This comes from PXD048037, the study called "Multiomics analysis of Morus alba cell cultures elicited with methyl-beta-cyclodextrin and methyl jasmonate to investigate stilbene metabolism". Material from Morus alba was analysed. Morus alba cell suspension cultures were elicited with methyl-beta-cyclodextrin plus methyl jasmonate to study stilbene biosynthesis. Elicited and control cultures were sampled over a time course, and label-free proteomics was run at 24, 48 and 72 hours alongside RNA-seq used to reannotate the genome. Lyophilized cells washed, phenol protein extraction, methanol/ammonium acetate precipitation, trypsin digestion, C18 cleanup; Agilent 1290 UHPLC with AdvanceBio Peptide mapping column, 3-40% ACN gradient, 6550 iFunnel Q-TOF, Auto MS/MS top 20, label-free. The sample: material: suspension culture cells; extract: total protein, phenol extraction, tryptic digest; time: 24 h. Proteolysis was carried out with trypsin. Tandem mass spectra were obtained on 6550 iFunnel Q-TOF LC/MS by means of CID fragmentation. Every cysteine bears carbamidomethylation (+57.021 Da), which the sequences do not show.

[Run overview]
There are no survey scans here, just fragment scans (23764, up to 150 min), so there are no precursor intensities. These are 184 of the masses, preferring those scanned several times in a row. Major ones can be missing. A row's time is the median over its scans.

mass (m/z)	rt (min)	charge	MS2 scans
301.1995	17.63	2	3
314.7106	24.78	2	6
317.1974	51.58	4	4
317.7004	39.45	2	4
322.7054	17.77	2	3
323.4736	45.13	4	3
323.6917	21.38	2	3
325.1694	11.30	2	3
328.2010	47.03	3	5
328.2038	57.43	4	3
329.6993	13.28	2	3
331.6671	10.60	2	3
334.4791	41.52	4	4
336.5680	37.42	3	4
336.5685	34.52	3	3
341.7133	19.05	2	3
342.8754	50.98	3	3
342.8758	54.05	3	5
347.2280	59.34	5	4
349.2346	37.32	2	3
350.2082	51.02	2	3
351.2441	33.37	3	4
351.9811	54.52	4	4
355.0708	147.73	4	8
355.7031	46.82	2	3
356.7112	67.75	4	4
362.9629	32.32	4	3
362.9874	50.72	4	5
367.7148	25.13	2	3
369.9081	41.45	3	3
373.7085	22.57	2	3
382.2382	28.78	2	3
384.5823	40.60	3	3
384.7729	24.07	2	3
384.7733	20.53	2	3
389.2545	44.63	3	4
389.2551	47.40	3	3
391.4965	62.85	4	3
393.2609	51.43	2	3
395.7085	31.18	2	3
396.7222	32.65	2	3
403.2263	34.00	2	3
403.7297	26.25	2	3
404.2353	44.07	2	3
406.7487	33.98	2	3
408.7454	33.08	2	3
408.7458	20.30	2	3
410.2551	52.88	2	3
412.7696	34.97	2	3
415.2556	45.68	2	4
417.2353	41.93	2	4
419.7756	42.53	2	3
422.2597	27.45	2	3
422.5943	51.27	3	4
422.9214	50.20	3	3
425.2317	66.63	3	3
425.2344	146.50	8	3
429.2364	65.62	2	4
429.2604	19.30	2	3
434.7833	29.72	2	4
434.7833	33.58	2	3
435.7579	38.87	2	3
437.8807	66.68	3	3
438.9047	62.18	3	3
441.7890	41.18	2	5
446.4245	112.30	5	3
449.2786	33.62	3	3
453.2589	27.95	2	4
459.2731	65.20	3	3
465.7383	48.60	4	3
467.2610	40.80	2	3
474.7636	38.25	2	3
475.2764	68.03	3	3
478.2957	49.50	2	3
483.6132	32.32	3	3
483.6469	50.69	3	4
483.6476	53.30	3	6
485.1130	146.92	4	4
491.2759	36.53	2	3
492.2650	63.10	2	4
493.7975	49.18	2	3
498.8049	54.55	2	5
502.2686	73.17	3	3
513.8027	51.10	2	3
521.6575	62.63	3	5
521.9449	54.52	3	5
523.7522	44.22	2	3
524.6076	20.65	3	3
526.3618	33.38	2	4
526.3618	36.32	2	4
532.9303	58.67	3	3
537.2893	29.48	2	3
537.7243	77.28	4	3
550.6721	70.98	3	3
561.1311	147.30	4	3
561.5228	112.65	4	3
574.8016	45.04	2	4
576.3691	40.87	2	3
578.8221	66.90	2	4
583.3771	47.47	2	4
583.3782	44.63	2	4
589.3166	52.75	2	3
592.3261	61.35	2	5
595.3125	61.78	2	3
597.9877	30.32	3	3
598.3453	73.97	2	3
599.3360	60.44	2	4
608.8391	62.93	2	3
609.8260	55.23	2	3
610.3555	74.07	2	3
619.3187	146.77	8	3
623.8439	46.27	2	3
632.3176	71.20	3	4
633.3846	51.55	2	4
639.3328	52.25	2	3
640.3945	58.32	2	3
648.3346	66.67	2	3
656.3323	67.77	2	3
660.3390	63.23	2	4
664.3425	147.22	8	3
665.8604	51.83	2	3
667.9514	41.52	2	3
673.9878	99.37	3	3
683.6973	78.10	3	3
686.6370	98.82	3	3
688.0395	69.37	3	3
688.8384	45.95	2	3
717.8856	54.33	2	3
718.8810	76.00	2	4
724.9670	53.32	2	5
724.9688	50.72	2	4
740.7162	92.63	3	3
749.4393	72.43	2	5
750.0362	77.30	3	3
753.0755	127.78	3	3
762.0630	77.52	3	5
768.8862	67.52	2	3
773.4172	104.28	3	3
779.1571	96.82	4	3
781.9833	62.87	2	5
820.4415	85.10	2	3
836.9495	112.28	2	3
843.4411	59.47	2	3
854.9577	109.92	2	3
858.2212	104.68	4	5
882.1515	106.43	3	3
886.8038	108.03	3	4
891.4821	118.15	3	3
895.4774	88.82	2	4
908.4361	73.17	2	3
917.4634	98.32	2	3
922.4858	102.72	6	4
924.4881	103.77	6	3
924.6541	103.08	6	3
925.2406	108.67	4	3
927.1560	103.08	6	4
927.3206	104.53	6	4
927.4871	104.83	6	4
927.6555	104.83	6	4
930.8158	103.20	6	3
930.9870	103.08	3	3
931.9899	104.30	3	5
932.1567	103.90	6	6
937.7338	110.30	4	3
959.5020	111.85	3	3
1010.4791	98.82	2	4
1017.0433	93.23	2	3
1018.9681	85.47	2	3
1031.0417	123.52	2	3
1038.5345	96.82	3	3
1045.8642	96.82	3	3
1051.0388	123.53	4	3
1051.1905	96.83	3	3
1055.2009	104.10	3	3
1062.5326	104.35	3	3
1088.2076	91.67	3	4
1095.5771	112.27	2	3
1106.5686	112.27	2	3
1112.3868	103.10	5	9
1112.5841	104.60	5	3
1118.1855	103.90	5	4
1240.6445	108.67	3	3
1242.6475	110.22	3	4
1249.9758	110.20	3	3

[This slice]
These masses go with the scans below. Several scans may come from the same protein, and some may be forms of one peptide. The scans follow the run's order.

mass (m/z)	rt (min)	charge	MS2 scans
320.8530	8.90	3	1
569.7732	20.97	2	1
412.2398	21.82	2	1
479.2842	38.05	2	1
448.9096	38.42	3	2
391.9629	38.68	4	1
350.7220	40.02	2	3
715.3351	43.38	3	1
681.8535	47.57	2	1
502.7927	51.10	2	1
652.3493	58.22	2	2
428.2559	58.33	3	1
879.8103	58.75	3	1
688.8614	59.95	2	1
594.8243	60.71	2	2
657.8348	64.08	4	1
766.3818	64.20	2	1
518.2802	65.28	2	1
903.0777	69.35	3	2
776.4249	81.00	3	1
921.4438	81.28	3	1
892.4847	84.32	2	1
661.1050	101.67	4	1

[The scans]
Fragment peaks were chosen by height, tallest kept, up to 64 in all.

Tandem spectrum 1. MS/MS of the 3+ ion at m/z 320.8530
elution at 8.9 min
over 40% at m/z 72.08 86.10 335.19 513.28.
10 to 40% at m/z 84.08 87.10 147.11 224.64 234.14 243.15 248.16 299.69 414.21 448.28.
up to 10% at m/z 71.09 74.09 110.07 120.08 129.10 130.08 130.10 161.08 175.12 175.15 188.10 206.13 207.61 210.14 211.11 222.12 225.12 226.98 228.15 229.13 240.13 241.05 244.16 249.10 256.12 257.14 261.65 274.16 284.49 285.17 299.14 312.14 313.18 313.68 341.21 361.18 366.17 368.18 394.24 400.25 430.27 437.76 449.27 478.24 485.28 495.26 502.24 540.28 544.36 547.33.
Top candidate: ARGEVISTK, probability 99%
From: 60S ribosomal protein L21-2 (L484_007317, W9RQ16, Morus notabilis)
Ion assignments: 72.08 is immonium V | 86.10 is immonium L/I | 129.10 is y1-H2O+ | 130.08 is y1-NH3+ | 147.11 is y1+ | 207.61 is b4++ | 210.14 is b2-H2O+ | 224.64 is y4++ | 228.15 is b2+ | 248.16 is y2+ | 257.14 is b5++ | 285.17 is b3+ | 313.68 is b6++ | 335.19 is y3+ | 414.21 is b4+ | 448.28 is y4+ | 485.28 is a5+ | 495.26 is b5-H2O+ | 513.28 is b5+

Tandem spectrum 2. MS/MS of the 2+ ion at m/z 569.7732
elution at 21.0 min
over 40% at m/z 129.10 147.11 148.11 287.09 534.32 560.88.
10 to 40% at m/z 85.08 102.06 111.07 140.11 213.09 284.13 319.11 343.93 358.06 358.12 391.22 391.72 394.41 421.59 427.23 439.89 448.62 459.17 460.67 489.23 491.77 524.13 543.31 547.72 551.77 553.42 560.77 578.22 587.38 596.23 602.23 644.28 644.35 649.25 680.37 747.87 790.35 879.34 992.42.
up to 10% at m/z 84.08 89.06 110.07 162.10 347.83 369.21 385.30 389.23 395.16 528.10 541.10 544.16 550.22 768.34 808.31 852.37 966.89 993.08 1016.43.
Top candidate: (+27.99)-EEATHPDALK, probability 80%
From: Aquaporin TIP1-1 (L484_022578, W9RIV2, Morus notabilis), if the peptide is right
Ion assignments: 102.06 is immonium E | 110.07 is immonium H | 129.10 is y1-H2O+ | 147.11 is y1+ | 287.09 is b2+ | 358.12 is b3+ | 391.22 is y7++ | 459.17 is b4+ | 543.31 is y5+ | 560.77 is precursor-H2O++ | 578.22 is b5-H2O+ | 596.23 is b5+ | 680.37 is y6+ | 808.31 is b7+ | 879.34 is b8+ | 992.42 is b9+

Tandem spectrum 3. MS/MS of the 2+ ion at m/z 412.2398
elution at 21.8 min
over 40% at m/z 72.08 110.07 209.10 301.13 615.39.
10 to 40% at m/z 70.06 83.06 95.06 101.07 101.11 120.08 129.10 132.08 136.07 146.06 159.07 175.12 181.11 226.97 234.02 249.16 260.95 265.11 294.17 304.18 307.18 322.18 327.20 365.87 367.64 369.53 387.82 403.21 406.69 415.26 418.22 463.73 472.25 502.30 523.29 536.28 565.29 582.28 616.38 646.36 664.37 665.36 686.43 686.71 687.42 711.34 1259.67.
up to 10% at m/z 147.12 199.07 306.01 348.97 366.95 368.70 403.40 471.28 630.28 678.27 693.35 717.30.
Top candidate: HALVLDR, probability 90%
From: Alanyl-tRNA editing protein AlaX-L (L484_023538, W9R6Z4, Morus notabilis)
Ion assignments: 72.08 is immonium V | 110.07 is immonium H | 175.12 is y1+ | 181.11 is a2+ | 209.10 is b2+ | 304.18 is b3-H2O+ | 322.18 is b3+ | 502.30 is y4+ | 615.39 is y5+ | 686.43 is y6+

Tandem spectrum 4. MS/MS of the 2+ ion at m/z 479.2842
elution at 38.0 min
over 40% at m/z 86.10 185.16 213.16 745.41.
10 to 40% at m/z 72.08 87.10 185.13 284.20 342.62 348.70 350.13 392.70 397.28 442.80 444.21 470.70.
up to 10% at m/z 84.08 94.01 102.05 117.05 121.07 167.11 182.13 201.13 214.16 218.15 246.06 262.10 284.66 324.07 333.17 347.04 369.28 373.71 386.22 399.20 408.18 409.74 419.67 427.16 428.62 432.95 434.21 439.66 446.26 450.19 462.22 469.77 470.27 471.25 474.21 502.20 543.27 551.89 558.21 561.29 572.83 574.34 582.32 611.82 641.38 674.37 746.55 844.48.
Top candidate: LVALVEGEK, probability 99%
From: SH3 domain-containing protein (L484_015634, W9QY31, Morus notabilis)
Ion assignments: 72.08 is immonium V | 84.08 is immonium K-NH3 | 86.10 is immonium L/I | 185.13 is int AL | 185.16 is a2+ | 213.16 is b2+ | 284.20 is b3+ | 333.17 is y3+ | 369.28 is a4+ | 397.28 is b4+ | 444.21 is y4-H2O+ | 462.22 is y4+ | 470.27 is precursor-H2O++ | 543.27 is y5-H2O+ | 561.29 is y5+ | 674.37 is y6+ | 745.41 is y7+ | 844.48 is y8+

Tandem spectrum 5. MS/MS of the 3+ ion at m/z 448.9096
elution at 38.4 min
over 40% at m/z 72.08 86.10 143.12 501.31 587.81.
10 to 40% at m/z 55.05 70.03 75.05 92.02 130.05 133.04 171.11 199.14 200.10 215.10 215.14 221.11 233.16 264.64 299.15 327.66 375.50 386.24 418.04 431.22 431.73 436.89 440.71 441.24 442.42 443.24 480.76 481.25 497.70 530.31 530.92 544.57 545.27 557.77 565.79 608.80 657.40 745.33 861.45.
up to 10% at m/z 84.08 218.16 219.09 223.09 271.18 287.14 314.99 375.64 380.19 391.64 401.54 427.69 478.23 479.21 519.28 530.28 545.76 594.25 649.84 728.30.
Top candidate: TLAQNCGVNVIR, probability 90%
From: T-complex protein 1 subunit gamma (L484_020407, W9RFH2, Morus notabilis)
Ion assignments: 72.08 is immonium V | 86.10 is immonium L/I | 133.04 is immonium C(cam) | 215.14 is b2+ | 501.31 is y4+ | 565.79 is y10++ | 657.40 is y6+ | 728.30 is b7-NH3+ | 745.33 is b7+

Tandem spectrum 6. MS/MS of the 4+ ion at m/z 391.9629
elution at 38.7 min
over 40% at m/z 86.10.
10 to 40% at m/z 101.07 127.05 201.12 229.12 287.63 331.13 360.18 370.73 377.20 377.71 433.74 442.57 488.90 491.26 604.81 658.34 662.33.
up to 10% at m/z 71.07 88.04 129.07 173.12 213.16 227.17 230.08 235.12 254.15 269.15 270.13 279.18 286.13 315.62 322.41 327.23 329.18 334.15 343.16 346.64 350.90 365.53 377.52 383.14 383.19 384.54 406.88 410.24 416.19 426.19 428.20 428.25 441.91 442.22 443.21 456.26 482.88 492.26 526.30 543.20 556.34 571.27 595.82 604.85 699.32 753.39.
Top candidate: GALDGGLDIPHSEKR, probability 90%
From: 60S ribosomal protein L5 (L484_020380, W9RF78, Morus notabilis)
Ion assignments: 86.10 is immonium L/I | 88.04 is immonium D | 101.07 is a2+ | 129.07 is b2+ | 230.08 is int DGG | 286.13 is int LDG | 343.16 is int LDGG | 365.53 is y9+++ | 377.20 is y6++ | 384.54 is y10+++ | 433.74 is y7++ | 491.26 is y8++ | 595.82 is y11-H2O++ | 604.81 is y11++ | 662.33 is y12++ | 699.32 is b8+ | 753.39 is y6+

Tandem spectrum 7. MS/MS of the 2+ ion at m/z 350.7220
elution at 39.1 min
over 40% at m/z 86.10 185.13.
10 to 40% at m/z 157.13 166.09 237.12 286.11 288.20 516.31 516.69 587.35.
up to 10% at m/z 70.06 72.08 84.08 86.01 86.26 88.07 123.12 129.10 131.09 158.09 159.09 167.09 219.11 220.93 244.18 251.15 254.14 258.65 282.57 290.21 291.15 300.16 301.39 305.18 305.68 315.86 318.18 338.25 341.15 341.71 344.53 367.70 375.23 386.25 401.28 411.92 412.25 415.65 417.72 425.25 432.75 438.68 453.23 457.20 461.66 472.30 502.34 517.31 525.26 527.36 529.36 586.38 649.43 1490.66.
Top candidate: none found

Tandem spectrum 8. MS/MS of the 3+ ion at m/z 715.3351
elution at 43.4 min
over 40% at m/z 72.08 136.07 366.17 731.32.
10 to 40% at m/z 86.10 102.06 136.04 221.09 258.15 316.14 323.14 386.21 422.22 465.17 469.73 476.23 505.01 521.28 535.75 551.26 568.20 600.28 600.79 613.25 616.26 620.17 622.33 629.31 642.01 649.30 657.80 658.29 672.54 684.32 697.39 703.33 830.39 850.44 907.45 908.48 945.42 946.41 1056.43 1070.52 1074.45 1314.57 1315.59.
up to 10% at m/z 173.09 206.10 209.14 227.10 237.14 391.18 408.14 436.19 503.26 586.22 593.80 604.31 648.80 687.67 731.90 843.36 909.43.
Top candidate: NAHVVTIDGYEDVPENDEK, probability 99%
From: Cysteine proteinase RD21a (L484_027445, W9RY43, Morus notabilis)
Ion assignments: 72.08 is immonium V | 86.10 is immonium L/I | 102.06 is immonium E | 136.07 is immonium Y | 258.15 is y2-H2O+ | 323.14 is b3+ | 366.17 is y6++ | 391.18 is y3+ | 408.14 is int YED | 422.22 is b4+ | 521.28 is b5+ | 600.28 is b11++ | 604.31 is b6-H2O+ | 616.26 is y5-H2O+ | 622.33 is b6+ | 648.80 is b12-H2O++ | 649.30 is b12-NH3++ | 657.80 is b12++ | 731.32 is y6+ | 830.39 is y7+ | 850.44 is b8+ | 907.45 is b9+ | 945.42 is y8+ | 946.41 is y8+ 13C | 1056.43 is y9-H2O+ | 1070.52 is b10+ | 1074.45 is y9+ | 1314.57 is b12+

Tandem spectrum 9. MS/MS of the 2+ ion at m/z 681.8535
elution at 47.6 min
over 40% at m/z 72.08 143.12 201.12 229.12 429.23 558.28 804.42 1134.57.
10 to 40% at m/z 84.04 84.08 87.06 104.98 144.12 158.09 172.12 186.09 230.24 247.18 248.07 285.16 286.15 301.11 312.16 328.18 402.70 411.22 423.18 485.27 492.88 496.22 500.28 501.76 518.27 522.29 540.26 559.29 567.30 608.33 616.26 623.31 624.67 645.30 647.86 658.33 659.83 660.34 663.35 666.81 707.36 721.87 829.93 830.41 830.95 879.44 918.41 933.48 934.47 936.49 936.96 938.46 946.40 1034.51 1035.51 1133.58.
Top candidate: none found

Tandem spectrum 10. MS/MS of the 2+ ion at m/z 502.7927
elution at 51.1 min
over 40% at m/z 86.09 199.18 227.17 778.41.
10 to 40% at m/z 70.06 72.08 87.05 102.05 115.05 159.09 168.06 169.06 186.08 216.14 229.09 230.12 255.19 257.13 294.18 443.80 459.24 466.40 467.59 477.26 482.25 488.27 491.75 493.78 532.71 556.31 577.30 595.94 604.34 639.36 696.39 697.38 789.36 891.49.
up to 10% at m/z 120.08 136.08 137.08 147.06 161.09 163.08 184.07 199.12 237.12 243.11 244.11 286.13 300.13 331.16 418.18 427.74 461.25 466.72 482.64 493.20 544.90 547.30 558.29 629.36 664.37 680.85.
Top candidate: LLNQEIFK, probability 95%
From: KH domain-containing protein (L484_008772, W9R7P4, Morus notabilis)
Ion assignments: 86.09 is immonium L/I | 102.05 is immonium E | 120.08 is immonium F | 199.18 is a2+ | 227.17 is b2+ | 294.18 is y2+ | 493.78 is precursor-H2O++ | 664.37 is y5+ | 778.41 is y6+ | 891.49 is y7+

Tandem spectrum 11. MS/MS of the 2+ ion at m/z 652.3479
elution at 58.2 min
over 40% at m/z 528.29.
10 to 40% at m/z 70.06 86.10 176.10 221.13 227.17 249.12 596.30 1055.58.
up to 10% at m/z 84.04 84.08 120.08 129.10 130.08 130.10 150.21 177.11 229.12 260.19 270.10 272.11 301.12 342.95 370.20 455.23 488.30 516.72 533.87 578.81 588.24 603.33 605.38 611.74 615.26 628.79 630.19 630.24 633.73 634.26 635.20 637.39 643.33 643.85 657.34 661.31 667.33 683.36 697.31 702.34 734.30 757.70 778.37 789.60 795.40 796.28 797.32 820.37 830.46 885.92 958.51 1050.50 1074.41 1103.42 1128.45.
Top candidate: FTPQDLNVEIK, probability 99%
From: Electron transfer flavoprotein subunit beta (L484_012820, W9R423, Morus notabilis)
Ion assignments: 70.06 is immonium P | 84.04 is immonium E-H2O | 86.10 is immonium L/I | 120.08 is immonium F | 130.08 is y1-NH3+ | 221.13 is a2+ | 229.12 is int DL | 249.12 is b2+ | 488.30 is y4+ | 528.29 is y9++ | 578.81 is y10++ | 643.33 is precursor-H2O++ | 702.34 is b6+ | 830.46 is y7+ | 958.51 is y8+ | 1055.58 is y9+

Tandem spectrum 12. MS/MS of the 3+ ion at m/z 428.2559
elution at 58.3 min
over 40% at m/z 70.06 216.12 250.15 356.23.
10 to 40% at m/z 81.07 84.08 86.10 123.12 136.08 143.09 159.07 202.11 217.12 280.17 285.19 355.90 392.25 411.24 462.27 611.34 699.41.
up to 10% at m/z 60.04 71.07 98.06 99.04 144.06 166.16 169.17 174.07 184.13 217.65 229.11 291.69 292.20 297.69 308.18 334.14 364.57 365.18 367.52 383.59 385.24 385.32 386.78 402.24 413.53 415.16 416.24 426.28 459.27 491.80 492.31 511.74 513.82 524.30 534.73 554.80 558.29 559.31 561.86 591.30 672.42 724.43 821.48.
Top candidate: KGYIPLSTYLK, probability 70%
From: 60S ribosomal protein L21-2 (L484_007317, W9RQ16, Morus notabilis), if the peptide is right
Ion assignments: 60.04 is immonium S | 70.06 is immonium P | 84.08 is immonium K-NH3 | 86.10 is immonium L/I | 136.08 is immonium Y | 280.17 is b5++ | 402.24 is y7-H2O++ | 411.24 is y7++ | 459.27 is y8-NH3++ | 462.27 is b4+ | 524.30 is y4+ | 559.31 is b5+ | 611.34 is y5+ | 672.42 is b6+ | 724.43 is y6+ | 821.48 is y7+

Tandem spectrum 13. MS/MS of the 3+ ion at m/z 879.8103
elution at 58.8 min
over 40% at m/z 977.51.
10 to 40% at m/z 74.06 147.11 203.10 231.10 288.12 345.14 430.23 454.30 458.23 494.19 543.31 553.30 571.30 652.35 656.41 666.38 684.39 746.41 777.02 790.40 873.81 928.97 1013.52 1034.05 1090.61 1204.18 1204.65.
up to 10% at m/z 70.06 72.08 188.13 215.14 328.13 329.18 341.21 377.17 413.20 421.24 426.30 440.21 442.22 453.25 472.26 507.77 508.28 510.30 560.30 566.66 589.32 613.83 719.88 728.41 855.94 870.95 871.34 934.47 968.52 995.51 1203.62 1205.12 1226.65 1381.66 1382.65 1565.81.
Top candidate: TEGGILLPTTAQTKPQGGEVVAVGEGK, probability 90%
From: 20 kDa chaperonin, chloroplastic (L484_004086, W9R4V1, Morus notabilis)
Ion assignments: 70.06 is immonium P | 72.08 is immonium V | 147.11 is y1+ | 203.10 is a2+ | 231.10 is b2+ | 288.12 is b3+ | 345.14 is b4+ | 430.23 is a5+ | 440.21 is b5-H2O+ | 458.23 is b5+ | 543.31 is a6+ | 553.30 is b6-H2O+ | 560.30 is y6+ | 571.30 is b6+ | 613.83 is y13++ | 666.38 is b7-H2O+ | 684.39 is b7+ | 719.88 is y15-NH3++ | 728.41 is y15++ | 746.41 is b15-NH3++ | 873.81 is precursor-H2O+++ | 968.52 is y20-H2O++ | 977.51 is y20++ | 1034.05 is y21++ | 1090.61 is y22++ | 1204.18 is y25++ | 1226.65 is y13+ | 1565.81 is y16-H2O+

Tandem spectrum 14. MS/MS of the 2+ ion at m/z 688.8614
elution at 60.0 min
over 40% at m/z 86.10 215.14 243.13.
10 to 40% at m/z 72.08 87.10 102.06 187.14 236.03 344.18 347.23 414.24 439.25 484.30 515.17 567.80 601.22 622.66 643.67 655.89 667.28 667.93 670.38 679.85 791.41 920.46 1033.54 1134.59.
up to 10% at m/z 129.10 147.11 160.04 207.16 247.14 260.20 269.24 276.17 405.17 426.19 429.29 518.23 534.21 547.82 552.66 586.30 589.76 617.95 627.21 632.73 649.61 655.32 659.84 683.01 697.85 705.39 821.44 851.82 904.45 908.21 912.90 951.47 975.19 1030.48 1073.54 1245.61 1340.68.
Top candidate: IETLESEVESLK, probability 99%
From: Peroxisomal and mitochondrial division factor 2 (L484_021397, W9RHF1, Morus notabilis)
Ion assignments: 72.08 is immonium V | 86.10 is immonium L/I | 87.10 is immonium L/I 13C | 102.06 is immonium E | 129.10 is y1-H2O+ | 147.11 is y1+ | 215.14 is a2+ | 243.13 is b2+ | 260.20 is y2+ | 344.18 is b3+ | 347.23 is y3+ | 567.80 is y10++ | 655.32 is b6-H2O+ | 679.85 is precursor-H2O++ | 791.41 is y7+ | 920.46 is y8+ | 1030.48 is b9+ | 1033.54 is y9+ | 1134.59 is y10+ | 1245.61 is y11-H2O+

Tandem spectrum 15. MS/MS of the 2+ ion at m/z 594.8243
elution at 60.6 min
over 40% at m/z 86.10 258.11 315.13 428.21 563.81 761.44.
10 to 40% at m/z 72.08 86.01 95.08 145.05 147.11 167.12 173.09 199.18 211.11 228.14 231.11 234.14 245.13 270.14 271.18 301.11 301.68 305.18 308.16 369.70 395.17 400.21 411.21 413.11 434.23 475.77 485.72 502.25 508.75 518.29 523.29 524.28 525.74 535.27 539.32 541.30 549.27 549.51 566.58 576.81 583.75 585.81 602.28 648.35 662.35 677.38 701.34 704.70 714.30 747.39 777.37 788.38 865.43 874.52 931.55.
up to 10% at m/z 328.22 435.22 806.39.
Top candidate: (+27.99)-TAGGLLLTEASK, probability 90%
From: 20 kDa chaperonin, chloroplastic (L484_004086, W9R4V1, Morus notabilis)
Ion assignments: 86.10 is immonium L/I | 147.11 is y1+ | 173.09 is a2+ | 234.14 is y2+ | 258.11 is b3+ | 305.18 is y3+ | 315.13 is b4+ | 328.22 is int LLT | 428.21 is b5+ | 434.23 is y4+ | 523.29 is b6-H2O+ | 535.27 is y5+ | 541.30 is b6+ | 585.81 is precursor-H2O++ | 648.35 is y6+ | 761.44 is y7+ | 874.52 is y8+ | 931.55 is y9+

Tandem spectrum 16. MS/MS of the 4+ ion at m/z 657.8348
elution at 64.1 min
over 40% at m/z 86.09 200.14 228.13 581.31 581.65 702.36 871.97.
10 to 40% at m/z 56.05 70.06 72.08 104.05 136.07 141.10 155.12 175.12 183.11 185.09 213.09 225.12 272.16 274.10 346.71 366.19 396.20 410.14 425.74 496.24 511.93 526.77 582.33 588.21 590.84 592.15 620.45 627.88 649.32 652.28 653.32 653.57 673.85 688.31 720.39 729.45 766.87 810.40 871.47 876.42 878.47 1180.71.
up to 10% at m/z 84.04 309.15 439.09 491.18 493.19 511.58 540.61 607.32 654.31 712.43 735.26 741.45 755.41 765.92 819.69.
Top candidate: LQHDLISAMSEGSEANSEVAE(+14.02)LKR, probability 25%; else LQHDLISAMSEGSEANSEVAELK(+14.02)R, probability 10%
The fragments leave the site open.
From: Peroxisomal and mitochondrial division factor 2 (L484_021397, W9RHF1, Morus notabilis), if the peptide is right
Ion assignments for the leading candidate: 72.08 is immonium V | 86.09 is immonium L/I | 104.05 is immonium M | 175.12 is y1+ | 200.14 is y3-NH3++ | 225.12 is b2-NH3+ | 274.10 is int SEG | 511.58 is y14+++ | 540.61 is y15+++ | 607.32 is b5+ | 653.32 is precursor-H2O++++ | 653.57 is precursor-NH3++++ | 673.85 is y12++ | 702.36 is y13++ | 712.43 is y6-NH3+ | 720.39 is b6+ | 729.45 is y6+ | 766.87 is y14++ | 810.40 is y15++ | 878.47 is b8+

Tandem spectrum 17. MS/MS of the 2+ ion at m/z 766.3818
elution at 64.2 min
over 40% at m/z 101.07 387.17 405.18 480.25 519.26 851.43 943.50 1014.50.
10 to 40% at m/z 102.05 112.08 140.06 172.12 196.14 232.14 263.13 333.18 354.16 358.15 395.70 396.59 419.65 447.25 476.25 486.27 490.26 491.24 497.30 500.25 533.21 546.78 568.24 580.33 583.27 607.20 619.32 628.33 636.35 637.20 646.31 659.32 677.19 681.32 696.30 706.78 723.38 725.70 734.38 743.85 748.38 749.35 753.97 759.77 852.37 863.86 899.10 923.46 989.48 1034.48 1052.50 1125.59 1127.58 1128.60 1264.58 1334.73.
Top candidate: EFQLYQSGVFTGR, probability 99%
From: Cysteine proteinase RD21a (L484_027445, W9RY43, Morus notabilis)
Ion assignments: 101.07 is immonium Q | 232.14 is y2+ | 333.18 is y3+ | 387.17 is b3-H2O+ | 405.18 is b3+ | 480.25 is y4+ | 500.25 is b4-H2O+ | 619.32 is y6-NH3+ | 628.33 is y11++ | 636.35 is y6+ | 681.32 is b5+ | 723.38 is y7+ | 851.43 is y8+ | 1014.50 is y9+ | 1034.48 is b9-H2O+ | 1052.50 is b9+ | 1127.58 is y10+

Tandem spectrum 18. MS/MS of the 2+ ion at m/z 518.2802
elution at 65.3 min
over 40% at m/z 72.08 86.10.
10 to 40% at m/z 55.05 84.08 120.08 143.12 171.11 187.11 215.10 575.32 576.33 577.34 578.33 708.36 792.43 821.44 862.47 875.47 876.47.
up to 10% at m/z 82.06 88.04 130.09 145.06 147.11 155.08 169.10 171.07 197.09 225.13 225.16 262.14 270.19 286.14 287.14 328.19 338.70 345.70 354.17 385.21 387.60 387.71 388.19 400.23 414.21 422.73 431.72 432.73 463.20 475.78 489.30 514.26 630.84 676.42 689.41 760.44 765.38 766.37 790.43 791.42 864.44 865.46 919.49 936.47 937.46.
Top candidate: GLVDFLQDK isolated at M+1, probability 55%
From: 50S ribosomal protein L12-1 (L484_020519, W9SPV7, Morus notabilis), if the peptide is right
Ion assignments: 72.08 is immonium V | 86.10 is immonium L/I | 88.04 is immonium D | 120.08 is immonium F | 130.09 is y1-NH3+ | 143.12 is a2+ | 147.11 is y1+ | 171.11 is b2+ | 262.14 is y2+ | 328.19 is int LVD | 385.21 is b4+ | 432.73 is y7++ | 514.26 is b5-H2O+ | 765.38 is y6+ | 864.44 is y7+

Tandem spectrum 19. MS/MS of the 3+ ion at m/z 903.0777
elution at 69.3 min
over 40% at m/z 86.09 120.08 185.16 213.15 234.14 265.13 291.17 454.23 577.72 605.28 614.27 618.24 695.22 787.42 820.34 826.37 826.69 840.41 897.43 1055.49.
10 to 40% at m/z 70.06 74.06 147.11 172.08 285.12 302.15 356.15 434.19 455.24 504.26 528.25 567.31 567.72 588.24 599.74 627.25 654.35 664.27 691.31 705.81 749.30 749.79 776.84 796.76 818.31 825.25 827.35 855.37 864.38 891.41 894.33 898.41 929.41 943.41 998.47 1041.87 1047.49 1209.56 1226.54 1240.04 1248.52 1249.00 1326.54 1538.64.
Top candidate: VIPGFMCQGGDFTAGNGTGGESIYGSK, probability 90%
From: Peptidyl-prolyl cis-trans isomerase (L484_024957, W9QSX5, Morus notabilis)
Ion assignments: 74.06 is immonium T | 86.09 is immonium L/I | 185.16 is a2+ | 234.14 is y2+ | 291.17 is y3+ | 302.15 is int PGF | 454.23 is y4+ | 528.25 is y11++ | 567.31 is y5+ | 605.28 is y13-NH3++ | 654.35 is y6+ | 691.31 is y15-NH3++ | 840.41 is y8+ | 897.43 is y9+ | 943.41 is y20-NH3++ | 998.47 is y10+ | 1047.49 is b10+ | 1055.49 is y11+ | 1209.56 is y13-NH3+ | 1226.54 is y13+

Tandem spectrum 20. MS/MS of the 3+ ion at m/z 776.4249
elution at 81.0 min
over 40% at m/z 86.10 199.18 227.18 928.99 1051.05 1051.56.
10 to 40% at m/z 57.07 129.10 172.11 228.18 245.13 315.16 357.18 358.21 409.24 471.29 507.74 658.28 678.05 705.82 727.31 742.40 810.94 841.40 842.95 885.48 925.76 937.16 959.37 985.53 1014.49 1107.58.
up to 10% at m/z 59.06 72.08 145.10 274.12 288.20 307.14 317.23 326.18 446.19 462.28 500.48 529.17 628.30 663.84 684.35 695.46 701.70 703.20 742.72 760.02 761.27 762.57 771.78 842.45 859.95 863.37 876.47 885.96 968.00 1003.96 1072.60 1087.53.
Top candidate: IIMLSSSLVGALKPGYGAYTASK, probability 90%
From: Short-chain type (L484_002836, W9QIF4, Morus notabilis)
Ion assignments: 72.08 is immonium V | 86.10 is immonium L/I | 129.10 is y1-H2O+ | 199.18 is a2+ | 227.18 is b2+ | 358.21 is b3+ | 471.29 is b4+ | 507.74 is y10++ | 663.84 is y13++ | 876.47 is y18-H2O++ | 885.48 is y18++ | 928.99 is y19++ | 985.53 is y20++ | 1014.49 is y10+ | 1051.05 is y21++ | 1051.56 is y21++ 13C | 1072.60 is b11+ | 1107.58 is y22++

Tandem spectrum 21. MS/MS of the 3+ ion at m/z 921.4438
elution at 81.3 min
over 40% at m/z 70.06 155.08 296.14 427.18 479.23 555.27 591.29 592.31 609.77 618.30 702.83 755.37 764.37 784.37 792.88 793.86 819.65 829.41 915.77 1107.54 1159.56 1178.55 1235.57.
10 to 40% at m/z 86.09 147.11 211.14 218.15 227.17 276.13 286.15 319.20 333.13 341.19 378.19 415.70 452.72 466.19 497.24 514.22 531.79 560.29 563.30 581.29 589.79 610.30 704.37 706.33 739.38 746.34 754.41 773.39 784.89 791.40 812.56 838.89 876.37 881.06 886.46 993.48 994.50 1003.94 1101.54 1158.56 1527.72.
Top candidate: HT(+27.99)GPGILSMANAGPGTNGSQFFICTAK, probability 30%; else (+27.99)-HTGPGILSMANAGPGTNGSQFFICTAK, probability 10%
The fragments leave the site open.
From: Peptidyl-prolyl cis-trans isomerase (L484_024957, W9QSX5, Morus notabilis), if the peptide is right
Ion assignments for the leading candidate: 70.06 is immonium P | 86.09 is immonium L/I | 155.08 is int GP | 218.15 is y2+ | 276.13 is int QF | 296.14 is b6++ | 319.20 is y3+ | 452.72 is b9-H2O++ | 479.23 is y4+ | 497.24 is b10++ | 563.30 is a6+ | 589.79 is b12++ | 591.29 is b6+ | 592.31 is y5+ | 609.77 is b13-NH3++ | 618.30 is b13++ | 704.37 is b7+ | 739.38 is y6+ | 755.37 is y14-H2O++ | 764.37 is y14++ | 773.39 is b8-H2O+ | 784.37 is y15-NH3++ | 791.40 is b8+ | 792.88 is y15++ | 886.46 is y7+ | 915.77 is precursor-NH3+++ | 993.48 is b10+ | 994.50 is b10+ 13C | 1003.94 is b21-NH3++ | 1101.54 is y9+ | 1107.54 is b11+ | 1158.56 is y10+ | 1178.55 is b12+ | 1235.57 is b13+ | 1527.72 is y14+

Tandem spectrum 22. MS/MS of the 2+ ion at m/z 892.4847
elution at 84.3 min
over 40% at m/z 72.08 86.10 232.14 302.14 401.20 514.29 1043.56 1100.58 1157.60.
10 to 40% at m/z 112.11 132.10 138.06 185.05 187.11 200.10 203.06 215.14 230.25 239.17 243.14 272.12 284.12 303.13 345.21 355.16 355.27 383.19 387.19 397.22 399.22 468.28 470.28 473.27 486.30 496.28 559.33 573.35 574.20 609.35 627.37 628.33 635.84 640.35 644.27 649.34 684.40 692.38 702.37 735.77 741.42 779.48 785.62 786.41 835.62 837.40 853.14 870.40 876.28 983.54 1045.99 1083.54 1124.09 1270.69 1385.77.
Top candidate: DSVVLLGGPSWTVQLGR, probability 90%
From: Peroxidase (L484_013984, W9QU60, Morus notabilis)
Ion assignments: 72.08 is immonium V | 86.10 is immonium L/I | 185.05 is b2-H2O+ | 187.11 is int SV | 203.06 is b2+ | 232.14 is y2+ | 284.12 is b3-H2O+ | 302.14 is b3+ | 383.19 is b4-H2O+ | 401.20 is b4+ | 473.27 is y4+ | 496.28 is b5-H2O+ | 514.29 is b5+ | 609.35 is b6-H2O+ | 627.37 is b6+ | 635.84 is y12++ | 684.40 is b7+ | 692.38 is y13++ | 741.42 is b8+ | 1043.56 is y9+ | 1083.54 is y10-NH3+ | 1100.58 is y10+ | 1157.60 is y11+ | 1270.69 is y12+

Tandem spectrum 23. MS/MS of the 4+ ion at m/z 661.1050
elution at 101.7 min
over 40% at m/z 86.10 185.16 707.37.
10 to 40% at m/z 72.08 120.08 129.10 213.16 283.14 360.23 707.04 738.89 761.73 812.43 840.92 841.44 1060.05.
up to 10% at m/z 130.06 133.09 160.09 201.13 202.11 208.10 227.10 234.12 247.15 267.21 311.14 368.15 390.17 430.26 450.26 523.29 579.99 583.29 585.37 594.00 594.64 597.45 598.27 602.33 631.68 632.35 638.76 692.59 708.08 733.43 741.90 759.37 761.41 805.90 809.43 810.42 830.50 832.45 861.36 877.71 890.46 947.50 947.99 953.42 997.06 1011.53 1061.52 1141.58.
Top candidate: LVFYPEIVGFIEEEKDRFPSVK, probability 99%
From: T-complex protein 1 subunit gamma (L484_020407, W9RFH2, Morus notabilis)
Ion assignments: 72.08 is immonium V | 86.10 is immonium L/I | 120.08 is immonium F | 129.10 is y1-H2O+ | 185.16 is a2+ | 213.16 is b2+ | 247.15 is int VF | 283.14 is int FY-CO | 311.14 is int FY | 360.23 is b3+ | 390.17 is int YPE | 430.26 is y4+ | 523.29 is b4+ | 602.33 is b5-H2O+ | 631.68 is y16+++ | 707.04 is y18+++ | 707.37 is y18+++ 13C | 733.43 is y6+ | 738.89 is y12++ | 761.41 is y19+++ | 810.42 is y20+++ | 812.43 is y13++ | 832.45 is b21+++ | 840.92 is y14++ | 890.46 is y15++ | 1011.53 is y17++ | 1060.05 is y18++ | 1141.58 is y19++

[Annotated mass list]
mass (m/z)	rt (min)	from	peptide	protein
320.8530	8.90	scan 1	ARGEVISTK	60S ribosomal protein L21-2 (W9RQ16)
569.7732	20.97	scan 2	(+27.99)-EEATHPDALK (uncertain)	Aquaporin TIP1-1 (W9RIV2), if the peptide is right
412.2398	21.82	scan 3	HALVLDR	Alanyl-tRNA editing protein AlaX-L (W9R6Z4)
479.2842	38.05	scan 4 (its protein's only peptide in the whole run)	LVALVEGEK	SH3 domain-containing protein (W9QY31) (rests on one peptide)
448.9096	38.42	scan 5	TLAQNCGVNVIR	T-complex protein 1 subunit gamma (W9RFH2)
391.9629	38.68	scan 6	GALDGGLDIPHSEKR	60S ribosomal protein L5 (W9RF78)
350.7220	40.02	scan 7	unknown	-
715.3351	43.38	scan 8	NAHVVTIDGYEDVPENDEK	Cysteine proteinase RD21a (W9RY43)
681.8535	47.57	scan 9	unknown	-
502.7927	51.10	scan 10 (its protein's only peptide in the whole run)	LLNQEIFK	KH domain-containing protein (W9R7P4) (rests on one peptide)
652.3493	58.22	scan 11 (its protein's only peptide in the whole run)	FTPQDLNVEIK	Electron transfer flavoprotein subunit beta (W9R423) (rests on one peptide)
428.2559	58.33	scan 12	KGYIPLSTYLK (uncertain)	60S ribosomal protein L21-2 (W9RQ16), if the peptide is right
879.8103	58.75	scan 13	TEGGILLPTTAQTKPQGGEVVAVGEGK	20 kDa chaperonin, chloroplastic (W9R4V1)
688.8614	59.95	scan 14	IETLESEVESLK	Peroxisomal and mitochondrial division factor 2 (W9RHF1)
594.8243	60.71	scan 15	(+27.99)-TAGGLLLTEASK	20 kDa chaperonin, chloroplastic (W9R4V1)
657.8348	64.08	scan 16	LQHDLISAMSEGSEANSEVAE(+14.02)LKR (only a guess)	Peroxisomal and mitochondrial division factor 2 (W9RHF1), if the peptide is right
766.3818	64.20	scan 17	EFQLYQSGVFTGR	Cysteine proteinase RD21a (W9RY43)
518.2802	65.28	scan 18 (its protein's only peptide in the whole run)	GLVDFLQDK isolated at M+1 (uncertain)	50S ribosomal protein L12-1 (W9SPV7), if the peptide is right (rests on one peptide)
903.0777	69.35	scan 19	VIPGFMCQGGDFTAGNGTGGESIYGSK	Peptidyl-prolyl cis-trans isomerase (W9QSX5)
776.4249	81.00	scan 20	IIMLSSSLVGALKPGYGAYTASK	Short-chain type (W9QIF4)
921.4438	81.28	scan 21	HT(+27.99)GPGILSMANAGPGTNGSQFFICTAK (only a guess)	Peptidyl-prolyl cis-trans isomerase (W9QSX5), if the peptide is right
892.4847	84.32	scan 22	DSVVLLGGPSWTVQLGR	Peroxidase (W9QU60)
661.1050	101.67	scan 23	LVFYPEIVGFIEEEKDRFPSVK	T-complex protein 1 subunit gamma (W9RFH2)

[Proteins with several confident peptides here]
- Scans 5 and 23: 2 peptides of T-complex protein 1 subunit gamma (L484_020407, W9RFH2, Morus notabilis). These scans cover residues 741-762 and 1256-1267 of its 1362 residues.
- Scans 8 and 17: 2 peptides of Cysteine proteinase RD21a (L484_027445, W9RY43, Morus notabilis). These scans cover residues 247-265 and 286-298 of its 476 residues.
- Scans 13 and 15: 2 peptides of 20 kDa chaperonin, chloroplastic (L484_004086, W9R4V1, Morus notabilis). These scans cover residues 82-108 and 180-191 of its 255 residues.